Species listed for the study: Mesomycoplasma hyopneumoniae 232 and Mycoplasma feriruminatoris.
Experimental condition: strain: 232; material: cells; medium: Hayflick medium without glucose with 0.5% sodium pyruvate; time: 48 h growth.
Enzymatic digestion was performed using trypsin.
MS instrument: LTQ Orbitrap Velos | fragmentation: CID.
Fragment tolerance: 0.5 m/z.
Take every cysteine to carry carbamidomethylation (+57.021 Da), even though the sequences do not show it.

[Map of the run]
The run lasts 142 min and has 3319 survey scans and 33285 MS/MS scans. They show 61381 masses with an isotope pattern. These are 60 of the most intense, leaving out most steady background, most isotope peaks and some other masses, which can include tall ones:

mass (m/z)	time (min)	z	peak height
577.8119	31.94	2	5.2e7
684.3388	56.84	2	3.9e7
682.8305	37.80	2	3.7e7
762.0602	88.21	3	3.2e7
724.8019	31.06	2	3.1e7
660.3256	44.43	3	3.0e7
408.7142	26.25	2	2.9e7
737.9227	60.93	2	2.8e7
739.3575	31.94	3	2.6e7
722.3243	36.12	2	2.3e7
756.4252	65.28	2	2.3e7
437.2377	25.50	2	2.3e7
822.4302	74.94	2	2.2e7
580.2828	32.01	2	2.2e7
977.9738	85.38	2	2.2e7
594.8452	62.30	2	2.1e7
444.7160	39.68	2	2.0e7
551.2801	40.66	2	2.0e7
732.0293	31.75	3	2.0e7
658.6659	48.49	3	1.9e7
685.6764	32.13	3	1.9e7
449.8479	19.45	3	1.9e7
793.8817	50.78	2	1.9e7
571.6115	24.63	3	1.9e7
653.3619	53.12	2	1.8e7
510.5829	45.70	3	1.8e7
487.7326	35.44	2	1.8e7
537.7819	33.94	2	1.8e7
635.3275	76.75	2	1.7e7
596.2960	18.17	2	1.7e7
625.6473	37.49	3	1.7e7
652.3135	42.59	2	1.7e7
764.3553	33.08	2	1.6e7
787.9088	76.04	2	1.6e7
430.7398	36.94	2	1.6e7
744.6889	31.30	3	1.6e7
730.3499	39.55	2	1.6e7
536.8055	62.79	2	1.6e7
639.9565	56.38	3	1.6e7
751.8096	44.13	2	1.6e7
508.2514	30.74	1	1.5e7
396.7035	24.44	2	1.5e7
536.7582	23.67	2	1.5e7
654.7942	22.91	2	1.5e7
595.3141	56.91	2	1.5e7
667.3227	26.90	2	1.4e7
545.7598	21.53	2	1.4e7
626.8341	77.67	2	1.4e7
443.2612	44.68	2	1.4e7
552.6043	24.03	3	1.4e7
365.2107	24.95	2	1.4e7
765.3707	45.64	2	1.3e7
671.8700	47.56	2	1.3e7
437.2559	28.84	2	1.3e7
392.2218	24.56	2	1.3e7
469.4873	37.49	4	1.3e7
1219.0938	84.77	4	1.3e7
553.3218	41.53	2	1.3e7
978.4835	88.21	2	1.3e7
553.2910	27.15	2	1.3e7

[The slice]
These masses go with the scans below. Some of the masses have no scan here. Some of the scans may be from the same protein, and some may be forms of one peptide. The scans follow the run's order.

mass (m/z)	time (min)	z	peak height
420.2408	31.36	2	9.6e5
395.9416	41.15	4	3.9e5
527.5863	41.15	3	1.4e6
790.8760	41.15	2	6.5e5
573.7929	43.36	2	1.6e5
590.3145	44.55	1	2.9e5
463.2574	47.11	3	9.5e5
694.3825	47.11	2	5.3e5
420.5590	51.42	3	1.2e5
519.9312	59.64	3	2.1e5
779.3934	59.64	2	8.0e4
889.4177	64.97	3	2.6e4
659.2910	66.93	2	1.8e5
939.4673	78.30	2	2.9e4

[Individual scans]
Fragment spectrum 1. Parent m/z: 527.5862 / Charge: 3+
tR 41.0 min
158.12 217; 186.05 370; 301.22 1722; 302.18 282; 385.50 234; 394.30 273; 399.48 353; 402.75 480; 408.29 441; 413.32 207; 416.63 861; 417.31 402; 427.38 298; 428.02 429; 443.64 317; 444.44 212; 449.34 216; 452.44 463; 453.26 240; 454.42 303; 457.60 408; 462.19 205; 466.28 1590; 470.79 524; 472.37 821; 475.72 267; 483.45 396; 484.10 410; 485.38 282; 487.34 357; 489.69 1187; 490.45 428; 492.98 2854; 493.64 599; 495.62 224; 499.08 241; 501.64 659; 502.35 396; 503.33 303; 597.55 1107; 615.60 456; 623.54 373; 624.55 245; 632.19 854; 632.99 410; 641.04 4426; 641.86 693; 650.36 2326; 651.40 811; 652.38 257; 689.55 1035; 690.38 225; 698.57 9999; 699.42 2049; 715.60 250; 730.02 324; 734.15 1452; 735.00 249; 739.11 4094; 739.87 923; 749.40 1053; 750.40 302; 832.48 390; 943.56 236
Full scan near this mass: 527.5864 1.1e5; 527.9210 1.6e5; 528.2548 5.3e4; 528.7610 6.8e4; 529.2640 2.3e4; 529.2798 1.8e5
Assignment: NADSHLGHVFSDGPK (confident)
From: peptide-methionine (R)-S-oxide reductase (pmsR, Q600B0, Mesomycoplasma hyopneumoniae)
Peak annotations: 158.12 = a2, 186.05 = b2, 301.22 = y3, 416.63 = b8++, 466.28 = b9++ or y13+++, 472.37 = y9++, 489.69 = y14+++, 597.55 = y11++, 641.04 = y12++ or b12++, 650.36 = y6, 651.40 = y6 isotope, 689.55 = y13-H2O++, 698.57 = y13++, 734.15 = y14++, 749.40 = y7, 750.40 = y7 isotope, 832.48 = b8, 943.56 = y9

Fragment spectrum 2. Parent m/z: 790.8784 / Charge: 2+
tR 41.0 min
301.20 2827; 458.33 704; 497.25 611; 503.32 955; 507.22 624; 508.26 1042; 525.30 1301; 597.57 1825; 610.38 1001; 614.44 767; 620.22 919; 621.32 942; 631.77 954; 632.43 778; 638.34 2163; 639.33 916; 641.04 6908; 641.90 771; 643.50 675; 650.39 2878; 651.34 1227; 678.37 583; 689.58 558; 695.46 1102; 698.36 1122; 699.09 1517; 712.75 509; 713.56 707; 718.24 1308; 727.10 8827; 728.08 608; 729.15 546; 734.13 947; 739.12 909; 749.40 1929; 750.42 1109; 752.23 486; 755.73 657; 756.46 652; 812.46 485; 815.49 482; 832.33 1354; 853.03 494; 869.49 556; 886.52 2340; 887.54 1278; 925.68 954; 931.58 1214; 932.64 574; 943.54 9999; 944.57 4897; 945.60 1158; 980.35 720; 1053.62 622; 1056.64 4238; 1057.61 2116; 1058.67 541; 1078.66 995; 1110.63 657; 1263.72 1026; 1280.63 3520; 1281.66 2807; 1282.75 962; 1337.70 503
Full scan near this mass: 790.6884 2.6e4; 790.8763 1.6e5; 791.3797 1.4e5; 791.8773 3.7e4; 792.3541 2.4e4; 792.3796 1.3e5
Same neutral mass as scan 1, at another charge and at about the same time. The peaks in common include that scan's b8, y6, y7, y9, y11++, y13++ and y14++.
Assignment: NADSHLGHVFSDGPK (confident)
From: peptide-methionine (R)-S-oxide reductase (pmsR, Q600B0, Mesomycoplasma hyopneumoniae)
Peak annotations: 301.20 = b3 or y3, 497.25 = a5, 503.32 = y5, 507.22 = b5-H2O, 508.26 = b5-NH3, 525.30 = b5, 597.57 = y11++, 610.38 = a6, 620.22 = b6-H2O, 621.32 = b6-NH3, 638.34 = b6, 639.33 = b6 isotope, 641.04 = y12++ or b12++, 650.39 = y6, 651.34 = y6 isotope, 678.37 = b7-NH3, 695.46 = b7, 698.36 = y13++, 734.13 = y14++, 749.40 = y7, 750.42 = y7 isotope, 815.49 = b8-NH3, 832.33 = b8, 869.49 = y8-NH3, 886.52 = y8, 887.54 = y8 isotope, 931.58 = b9, 932.64 = b9 isotope, 943.54 = y9, 944.57 = y9 isotope, 1056.64 = y10, 1057.61 = y10 isotope, 1078.66 = b10, 1263.72 = y12-NH3, 1280.63 = y12 or b12, 1337.70 = b13

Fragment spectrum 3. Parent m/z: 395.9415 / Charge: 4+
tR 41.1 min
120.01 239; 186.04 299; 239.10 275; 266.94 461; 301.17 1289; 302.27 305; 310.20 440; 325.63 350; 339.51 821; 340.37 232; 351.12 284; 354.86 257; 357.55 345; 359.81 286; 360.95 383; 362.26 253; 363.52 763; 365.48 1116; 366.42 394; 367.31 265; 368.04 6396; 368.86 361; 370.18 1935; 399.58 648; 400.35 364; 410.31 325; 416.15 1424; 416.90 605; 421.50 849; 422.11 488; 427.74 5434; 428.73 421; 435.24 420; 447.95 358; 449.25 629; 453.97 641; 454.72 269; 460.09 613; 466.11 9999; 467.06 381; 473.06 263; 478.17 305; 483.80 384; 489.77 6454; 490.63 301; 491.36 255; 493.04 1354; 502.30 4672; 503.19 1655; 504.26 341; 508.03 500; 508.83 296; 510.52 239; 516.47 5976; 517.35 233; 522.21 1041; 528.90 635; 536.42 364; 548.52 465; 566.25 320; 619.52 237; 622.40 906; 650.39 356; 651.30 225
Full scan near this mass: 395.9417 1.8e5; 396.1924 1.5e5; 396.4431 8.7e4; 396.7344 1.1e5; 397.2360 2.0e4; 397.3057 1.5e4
The same neutral mass as scan 1, at another charge and at about the same time. Recurring here: scan 1's b2, y6 and y14+++.
Assignment: NADSHLGHVFSDGPK (confident)
From: peptide-methionine (R)-S-oxide reductase (pmsR, Q600B0, Mesomycoplasma hyopneumoniae)
Peak annotations: 120.01 = immonium F, 186.04 = b2, 301.17 = y3 or b3, 339.51 = b7-H2O++ or b7-NH3++, 370.18 = b4-H2O, 416.15 = y4, 427.74 = y12+++ or b12+++, 466.11 = b9++ or y13+++, 489.77 = y14+++, 650.39 = y6

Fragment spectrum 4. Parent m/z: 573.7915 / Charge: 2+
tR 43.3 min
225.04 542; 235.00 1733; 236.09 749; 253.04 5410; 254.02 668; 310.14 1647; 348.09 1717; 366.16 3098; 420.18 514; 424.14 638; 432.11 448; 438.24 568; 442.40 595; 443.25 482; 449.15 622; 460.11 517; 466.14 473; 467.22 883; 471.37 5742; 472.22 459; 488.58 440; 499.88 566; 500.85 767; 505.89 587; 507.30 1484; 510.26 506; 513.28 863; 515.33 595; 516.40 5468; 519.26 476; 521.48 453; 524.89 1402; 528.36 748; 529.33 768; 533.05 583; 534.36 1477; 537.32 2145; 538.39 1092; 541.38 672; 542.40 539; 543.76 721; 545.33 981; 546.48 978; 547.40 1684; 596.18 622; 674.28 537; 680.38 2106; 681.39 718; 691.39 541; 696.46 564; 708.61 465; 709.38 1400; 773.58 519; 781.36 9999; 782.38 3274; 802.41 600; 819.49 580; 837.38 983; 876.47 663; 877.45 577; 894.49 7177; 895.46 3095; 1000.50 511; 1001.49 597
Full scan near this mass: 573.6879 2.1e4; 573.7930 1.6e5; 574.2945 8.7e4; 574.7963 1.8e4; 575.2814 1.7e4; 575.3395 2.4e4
Assignment: DHLTELQYK (confident)
From: peptide-methionine (R)-S-oxide reductase (pmsR, Q600B0, Mesomycoplasma hyopneumoniae)
Peak annotations: 225.04 = a2, 235.00 = b2-H2O, 253.04 = b2, 310.14 = y2, 348.09 = b3-H2O, 366.16 = b3, 420.18 = y3-H2O, 438.24 = y3, 449.15 = b4-H2O, 467.22 = b4, 507.30 = y8-H2O++, 516.40 = y8++, 534.36 = y4-NH3, 596.18 = b5, 680.38 = y5, 691.39 = b6-H2O, 709.38 = b6, 781.36 = y6, 782.38 = y6 isotope, 837.38 = b7, 876.47 = y7-H2O, 894.49 = y7, 895.46 = y7 isotope, 1000.50 = b8

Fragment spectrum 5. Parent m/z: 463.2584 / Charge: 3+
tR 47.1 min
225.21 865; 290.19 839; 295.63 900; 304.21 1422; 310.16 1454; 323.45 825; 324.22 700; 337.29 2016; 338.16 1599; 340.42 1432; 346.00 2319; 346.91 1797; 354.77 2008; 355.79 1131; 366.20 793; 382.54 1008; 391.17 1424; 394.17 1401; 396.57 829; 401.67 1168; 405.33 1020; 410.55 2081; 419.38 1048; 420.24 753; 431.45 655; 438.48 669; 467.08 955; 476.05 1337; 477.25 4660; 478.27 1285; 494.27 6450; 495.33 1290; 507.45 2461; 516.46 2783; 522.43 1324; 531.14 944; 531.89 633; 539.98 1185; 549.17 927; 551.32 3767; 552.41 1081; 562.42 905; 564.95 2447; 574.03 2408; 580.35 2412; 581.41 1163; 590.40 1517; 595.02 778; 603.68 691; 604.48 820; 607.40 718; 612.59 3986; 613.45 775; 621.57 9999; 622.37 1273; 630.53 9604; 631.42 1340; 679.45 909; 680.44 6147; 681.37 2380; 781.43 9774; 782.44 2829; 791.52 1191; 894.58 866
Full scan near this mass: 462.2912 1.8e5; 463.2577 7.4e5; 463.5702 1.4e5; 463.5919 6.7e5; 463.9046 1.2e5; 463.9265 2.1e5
Against scan 4, this peptide measures about 241.18 Da heavier. Recurring here: scan 4's y2, y5, y6, y7 and y8++. Moved by the same mass: scan 4's b2 to 494.27 (b4 here), b3 to 607.40 (b5 here).
Assignment: KLDHLTELQYK (confident)
From: peptide-methionine (R)-S-oxide reductase (pmsR, Q600B0, Mesomycoplasma hyopneumoniae)
Peak annotations: 225.21 = b2-NH3, 304.21 = b5++, 310.16 = y2, 354.77 = b6++, 391.17 = y6++, 419.38 = b7++, 476.05 = b8++, 477.25 = b4-NH3, 478.27 = b4-NH3 isotope, 494.27 = b4, 495.33 = b4 isotope, 516.46 = y8++, 539.98 = b9++, 551.32 = y4, 552.41 = y4 isotope, 574.03 = y9++, 607.40 = b5, 612.59 = b10-H2O++, 621.57 = b10++, 630.53 = y10++, 680.44 = y5, 681.37 = y5 isotope, 781.43 = y6, 782.44 = y6 isotope, 894.58 = y7

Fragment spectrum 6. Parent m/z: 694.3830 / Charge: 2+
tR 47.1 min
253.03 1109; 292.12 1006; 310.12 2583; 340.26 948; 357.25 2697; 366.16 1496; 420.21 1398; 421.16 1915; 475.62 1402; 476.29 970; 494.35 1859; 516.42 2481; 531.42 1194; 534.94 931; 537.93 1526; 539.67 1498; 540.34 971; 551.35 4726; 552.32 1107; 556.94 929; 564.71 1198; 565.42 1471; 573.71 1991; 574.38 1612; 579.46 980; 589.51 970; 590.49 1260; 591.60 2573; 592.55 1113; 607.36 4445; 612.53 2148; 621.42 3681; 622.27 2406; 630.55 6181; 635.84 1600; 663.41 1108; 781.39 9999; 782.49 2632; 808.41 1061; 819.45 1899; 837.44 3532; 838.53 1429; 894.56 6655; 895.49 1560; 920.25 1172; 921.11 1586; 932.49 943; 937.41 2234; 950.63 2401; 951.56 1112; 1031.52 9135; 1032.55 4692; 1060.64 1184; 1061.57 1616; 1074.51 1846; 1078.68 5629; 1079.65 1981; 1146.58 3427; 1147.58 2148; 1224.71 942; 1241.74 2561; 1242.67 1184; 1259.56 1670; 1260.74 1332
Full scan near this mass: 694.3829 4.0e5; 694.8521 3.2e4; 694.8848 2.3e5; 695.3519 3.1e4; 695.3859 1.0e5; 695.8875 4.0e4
The same neutral mass as scan 5, in a different charge state and at about the same time. The peaks in common include scan 5's b4, b5, y2, y4, y6, y7, y8++ and y10++.
Assignment: KLDHLTELQYK (confident)
From: peptide-methionine (R)-S-oxide reductase (pmsR, Q600B0, Mesomycoplasma hyopneumoniae)
Peak annotations: 292.12 = y2-H2O, 310.12 = y2, 340.26 = b3-NH3, 357.25 = b3, 420.21 = y3-H2O, 476.29 = b4-H2O, 494.35 = b4, 516.42 = y8++, 551.35 = y4, 552.32 = y4 isotope, 607.36 = b5, 621.42 = b10++ or y10-H2O++, 630.55 = y10++, 781.39 = y6, 782.49 = y6 isotope, 819.45 = b7-H2O, 837.44 = b7, 838.53 = b7 isotope, 894.56 = y7, 895.49 = y7 isotope, 932.49 = b8-H2O, 950.63 = b8, 951.56 = b8 isotope, 1031.52 = y8, 1032.55 = y8 isotope, 1060.64 = b9-H2O, 1061.57 = b9-NH3, 1078.68 = b9, 1079.65 = b9 isotope, 1146.58 = y9, 1147.58 = y9 isotope, 1224.71 = b10-NH3, 1241.74 = b10, 1259.56 = y10, 1260.74 = y10 isotope

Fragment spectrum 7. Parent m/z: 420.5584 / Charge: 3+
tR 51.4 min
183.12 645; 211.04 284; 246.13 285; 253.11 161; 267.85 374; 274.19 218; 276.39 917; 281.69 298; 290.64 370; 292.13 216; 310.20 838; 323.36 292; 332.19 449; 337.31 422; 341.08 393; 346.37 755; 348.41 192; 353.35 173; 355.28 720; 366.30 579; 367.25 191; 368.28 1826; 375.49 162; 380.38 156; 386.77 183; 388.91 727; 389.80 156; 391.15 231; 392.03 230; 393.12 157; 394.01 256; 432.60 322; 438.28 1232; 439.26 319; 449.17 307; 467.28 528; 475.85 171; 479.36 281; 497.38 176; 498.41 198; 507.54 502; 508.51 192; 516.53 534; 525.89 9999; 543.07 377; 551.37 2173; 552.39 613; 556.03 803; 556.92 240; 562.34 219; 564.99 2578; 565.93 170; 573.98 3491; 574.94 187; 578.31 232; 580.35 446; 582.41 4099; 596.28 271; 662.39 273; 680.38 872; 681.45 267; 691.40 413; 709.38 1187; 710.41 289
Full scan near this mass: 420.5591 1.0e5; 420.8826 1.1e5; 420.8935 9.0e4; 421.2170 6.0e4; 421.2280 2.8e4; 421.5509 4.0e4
Against scan 4, the neutral mass is about 113.08 Da heavier. Recurring here: scan 4's y2, y3 and y5. Shifted by that mass: scan 4's b2 to 366.30 (b3 here), b3 to 479.36 (b4 here), b4 to 580.35 (b5 here), b5 to 709.38 (b6 here).
Assignment: LDHLTELQYK (confident)
From: peptide-methionine (R)-S-oxide reductase (pmsR, Q600B0, Mesomycoplasma hyopneumoniae)
Peak annotations: 276.39 = y4++, 310.20 = y2, 355.28 = b6++, 366.30 = b3, 367.25 = b3 isotope, 438.28 = y3, 439.26 = y3 isotope, 479.36 = b4, 551.37 = y4, 552.39 = y4 isotope, 562.34 = b5-H2O, 564.99 = y9-H2O++, 573.98 = y9++, 580.35 = b5, 680.38 = y5, 681.45 = y5 isotope, 691.40 = b6-H2O, 709.38 = b6, 710.41 = b6 isotope

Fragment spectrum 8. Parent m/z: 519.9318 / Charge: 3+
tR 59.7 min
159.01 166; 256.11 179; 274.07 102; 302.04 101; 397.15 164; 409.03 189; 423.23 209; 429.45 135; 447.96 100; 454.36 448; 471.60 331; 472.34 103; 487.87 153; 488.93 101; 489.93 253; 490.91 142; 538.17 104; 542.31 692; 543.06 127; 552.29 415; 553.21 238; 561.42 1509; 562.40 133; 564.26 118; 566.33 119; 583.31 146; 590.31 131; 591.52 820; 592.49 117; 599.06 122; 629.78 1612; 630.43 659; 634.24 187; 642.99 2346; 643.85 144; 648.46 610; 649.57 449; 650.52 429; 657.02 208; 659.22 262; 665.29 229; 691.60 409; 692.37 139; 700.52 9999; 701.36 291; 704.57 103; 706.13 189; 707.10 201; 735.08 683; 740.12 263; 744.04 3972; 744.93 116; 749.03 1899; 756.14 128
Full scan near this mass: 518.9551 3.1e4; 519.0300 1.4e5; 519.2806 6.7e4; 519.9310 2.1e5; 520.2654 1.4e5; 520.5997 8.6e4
Assignment: ASDYTINKIEFEK (confident)
From: DUF1410 domain-containing protein (mhp446, Q600K9, Mesomycoplasma hyopneumoniae)
Peak annotations: 423.23 = y3, 454.36 = y7++, 552.29 = y4, 561.42 = y9++, 642.99 = y10++, 665.29 = y5, 700.52 = y11++, 744.04 = y12++

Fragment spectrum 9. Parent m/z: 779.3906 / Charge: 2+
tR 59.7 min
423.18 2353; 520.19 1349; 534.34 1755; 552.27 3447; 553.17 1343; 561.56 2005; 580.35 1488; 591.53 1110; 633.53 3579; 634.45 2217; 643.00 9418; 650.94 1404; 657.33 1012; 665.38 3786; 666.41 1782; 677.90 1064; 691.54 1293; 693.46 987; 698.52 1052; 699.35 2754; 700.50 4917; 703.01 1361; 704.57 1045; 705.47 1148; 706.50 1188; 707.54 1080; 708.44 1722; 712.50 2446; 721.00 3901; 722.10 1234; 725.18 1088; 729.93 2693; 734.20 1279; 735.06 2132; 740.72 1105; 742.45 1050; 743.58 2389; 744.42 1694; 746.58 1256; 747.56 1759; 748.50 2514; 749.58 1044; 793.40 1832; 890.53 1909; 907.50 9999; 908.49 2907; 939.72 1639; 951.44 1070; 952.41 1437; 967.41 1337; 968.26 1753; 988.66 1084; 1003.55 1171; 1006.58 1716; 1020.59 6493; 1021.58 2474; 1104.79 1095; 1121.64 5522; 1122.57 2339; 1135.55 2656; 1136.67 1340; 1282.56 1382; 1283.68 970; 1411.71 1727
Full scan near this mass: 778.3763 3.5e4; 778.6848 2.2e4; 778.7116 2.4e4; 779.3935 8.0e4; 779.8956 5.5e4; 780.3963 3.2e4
Same neutral mass as scan 8, in a different charge state and at about the same time. Recurring here: scan 8's y3, y4, y5, y9++, y10++ and y11++.
Assignment: ASDYTINKIEFEK (confident)
From: DUF1410 domain-containing protein (mhp446, Q600K9, Mesomycoplasma hyopneumoniae)
Peak annotations: 423.18 = y3, 520.19 = b5-H2O, 552.27 = y4, 553.17 = y4 isotope, 561.56 = y9++, 643.00 = y10++, 665.38 = y5, 666.41 = y5 isotope, 700.50 = y11++, 793.40 = y6, 907.50 = y7, 908.49 = y7 isotope, 1003.55 = y8-NH3, 1006.58 = b9, 1020.59 = y8, 1021.58 = y8 isotope, 1121.64 = y9, 1122.57 = y9 isotope, 1135.55 = b10, 1136.67 = b10 isotope, 1282.56 = b11, 1283.68 = b11 isotope, 1411.71 = b12

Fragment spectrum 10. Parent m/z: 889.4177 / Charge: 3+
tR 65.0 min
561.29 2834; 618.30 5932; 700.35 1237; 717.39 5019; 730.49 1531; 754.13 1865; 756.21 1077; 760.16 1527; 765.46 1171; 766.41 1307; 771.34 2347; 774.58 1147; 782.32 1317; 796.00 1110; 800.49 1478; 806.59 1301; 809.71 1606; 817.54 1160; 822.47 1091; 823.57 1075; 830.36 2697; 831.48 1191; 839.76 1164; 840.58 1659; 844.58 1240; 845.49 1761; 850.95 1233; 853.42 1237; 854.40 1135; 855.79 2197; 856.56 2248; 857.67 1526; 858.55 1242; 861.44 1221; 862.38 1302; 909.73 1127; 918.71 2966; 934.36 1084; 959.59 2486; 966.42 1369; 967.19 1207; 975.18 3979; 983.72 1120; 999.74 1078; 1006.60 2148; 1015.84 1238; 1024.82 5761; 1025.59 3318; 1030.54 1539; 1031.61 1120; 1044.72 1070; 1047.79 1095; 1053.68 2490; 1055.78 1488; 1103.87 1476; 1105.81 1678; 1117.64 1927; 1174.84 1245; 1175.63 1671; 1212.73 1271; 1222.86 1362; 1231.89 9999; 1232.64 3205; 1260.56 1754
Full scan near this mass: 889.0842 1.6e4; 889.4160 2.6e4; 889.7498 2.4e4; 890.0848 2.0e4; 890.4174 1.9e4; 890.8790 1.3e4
Assignment: LENSQQASSN(deam)SETTASAEIVGDEIGK (fairly confident)
From: DUF1410 domain-containing protein (mhp446, Q600K9, Mesomycoplasma hyopneumoniae)
Peak annotations: 561.29 = y5, 618.30 = y6, 700.35 = b6, 717.39 = y7, 771.34 = b7, 830.36 = y8 or a8, 861.44 = y17++, 959.59 = y9, 975.18 = b19++ or y20-H2O++, 1024.82 = b20++, 1030.54 = y10, 1031.61 = y10 isotope, 1053.68 = b21++, 1117.64 = y11, 1175.63 = b23++, 1212.73 = y24++, 1231.89 = b24++, 1260.56 = b25++

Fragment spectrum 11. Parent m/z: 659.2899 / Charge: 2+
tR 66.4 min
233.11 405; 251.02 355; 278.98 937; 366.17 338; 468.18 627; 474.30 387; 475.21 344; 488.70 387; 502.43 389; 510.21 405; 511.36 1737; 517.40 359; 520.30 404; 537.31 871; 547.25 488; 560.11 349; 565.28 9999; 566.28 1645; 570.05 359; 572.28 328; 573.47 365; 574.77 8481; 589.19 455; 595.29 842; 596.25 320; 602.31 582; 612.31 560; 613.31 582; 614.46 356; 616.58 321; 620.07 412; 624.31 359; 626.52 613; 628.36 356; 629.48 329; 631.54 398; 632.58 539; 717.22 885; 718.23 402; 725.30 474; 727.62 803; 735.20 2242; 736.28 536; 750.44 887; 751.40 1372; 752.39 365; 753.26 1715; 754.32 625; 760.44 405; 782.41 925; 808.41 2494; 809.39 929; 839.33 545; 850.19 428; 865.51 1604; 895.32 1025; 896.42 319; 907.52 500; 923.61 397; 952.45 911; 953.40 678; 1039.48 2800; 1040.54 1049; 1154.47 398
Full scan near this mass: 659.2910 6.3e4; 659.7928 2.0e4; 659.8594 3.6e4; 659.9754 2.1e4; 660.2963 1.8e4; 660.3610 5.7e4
Assignment: YDSGSGWPSFSK (confident)
From: peptide-methionine (R)-S-oxide reductase (pmsR, Q600B0, Mesomycoplasma hyopneumoniae)
Peak annotations: 251.02 = a2, 278.98 = b2, 366.17 = b3, 468.18 = y4, 510.21 = b5, 511.36 = y10-H2O++, 520.30 = y10++, 547.25 = y5-H2O, 565.28 = y5, 566.28 = y5 isotope, 725.30 = a7, 735.20 = b7-H2O, 736.28 = b7-H2O isotope, 751.40 = y6, 752.39 = y6 isotope, 753.26 = b7, 754.32 = b7 isotope, 808.41 = y7, 809.39 = y7 isotope, 850.19 = b8, 895.32 = y8, 896.42 = y8 isotope, 952.45 = y9, 953.40 = y9 isotope, 1039.48 = y10, 1040.54 = y10 isotope, 1154.47 = y11

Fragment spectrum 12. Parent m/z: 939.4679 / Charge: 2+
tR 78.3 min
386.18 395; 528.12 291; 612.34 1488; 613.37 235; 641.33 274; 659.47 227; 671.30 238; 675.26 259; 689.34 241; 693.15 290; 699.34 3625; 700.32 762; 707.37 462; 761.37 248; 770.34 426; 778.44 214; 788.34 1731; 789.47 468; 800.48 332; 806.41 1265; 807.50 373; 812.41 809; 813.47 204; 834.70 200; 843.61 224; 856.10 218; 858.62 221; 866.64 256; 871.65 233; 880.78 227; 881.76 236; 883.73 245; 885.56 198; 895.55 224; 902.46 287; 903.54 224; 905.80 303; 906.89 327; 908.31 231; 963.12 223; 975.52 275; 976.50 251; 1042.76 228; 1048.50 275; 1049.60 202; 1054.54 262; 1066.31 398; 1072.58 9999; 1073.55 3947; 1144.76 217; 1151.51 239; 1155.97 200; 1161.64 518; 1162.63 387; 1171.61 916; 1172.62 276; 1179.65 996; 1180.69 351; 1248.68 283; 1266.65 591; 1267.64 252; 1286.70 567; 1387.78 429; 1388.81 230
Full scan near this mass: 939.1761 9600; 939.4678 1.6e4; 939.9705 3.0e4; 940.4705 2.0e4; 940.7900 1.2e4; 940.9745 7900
Assignment: IFTETDVPYLSPEPNR (confident)
From: Uncharacterized protein (mhp674, Q5ZZN3, Mesomycoplasma hyopneumoniae)
Peak annotations: 386.18 = y3, 612.34 = y5, 613.37 = y5 isotope, 689.34 = b6-H2O, 699.34 = y6, 700.32 = y6 isotope, 707.37 = b6, 778.44 = a7, 788.34 = b7-H2O, 789.47 = b7-H2O isotope, 806.41 = b7, 807.50 = b7 isotope, 812.41 = y7, 813.47 = y7 isotope, 885.56 = b8-H2O, 975.52 = y8, 1048.50 = b9-H2O, 1049.60 = b9-H2O isotope, 1054.54 = y9-H2O, 1072.58 = y9, 1073.55 = y9 isotope, 1161.64 = b10-H2O, 1162.63 = b10-H2O isotope, 1171.61 = y10, 1172.62 = y10 isotope, 1179.65 = b10, 1180.69 = b10 isotope, 1248.68 = b11-H2O, 1266.65 = b11, 1267.64 = b11 isotope, 1286.70 = y11, 1387.78 = y12, 1388.81 = y12 isotope

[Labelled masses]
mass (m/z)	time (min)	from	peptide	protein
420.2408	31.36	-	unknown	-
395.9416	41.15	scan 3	NADSHLGHVFSDGPK	pmsR
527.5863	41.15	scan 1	NADSHLGHVFSDGPK	pmsR
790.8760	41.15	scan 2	NADSHLGHVFSDGPK	pmsR
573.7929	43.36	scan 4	DHLTELQYK	pmsR
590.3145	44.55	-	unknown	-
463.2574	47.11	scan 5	KLDHLTELQYK	pmsR
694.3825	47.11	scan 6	KLDHLTELQYK	pmsR
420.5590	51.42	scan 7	LDHLTELQYK	pmsR
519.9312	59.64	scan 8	ASDYTINKIEFEK	mhp446
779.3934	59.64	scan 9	ASDYTINKIEFEK	mhp446
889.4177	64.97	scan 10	LENSQQASSN(deam)SETTASAEIVGDEIGK	mhp446
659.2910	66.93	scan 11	YDSGSGWPSFSK	pmsR
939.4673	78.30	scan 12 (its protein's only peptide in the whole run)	IFTETDVPYLSPEPNR	mhp674 (rests on one peptide)

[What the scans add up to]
- Scans 1, 2, 3, 4, 5, 6, 7 and 11: 5 peptides of peptide-methionine (R)-S-oxide reductase (pmsR, Q600B0, Mesomycoplasma hyopneumoniae). These scans cover residues 6-16, 56-67 and 93-107 of its 142 residues.
- Scans 8, 9 and 10: 2 peptides of DUF1410 domain-containing protein (mhp446, Q600K9, Mesomycoplasma hyopneumoniae). These scans cover residues 2250-2275 and 2289-2301 of its 3834 residues.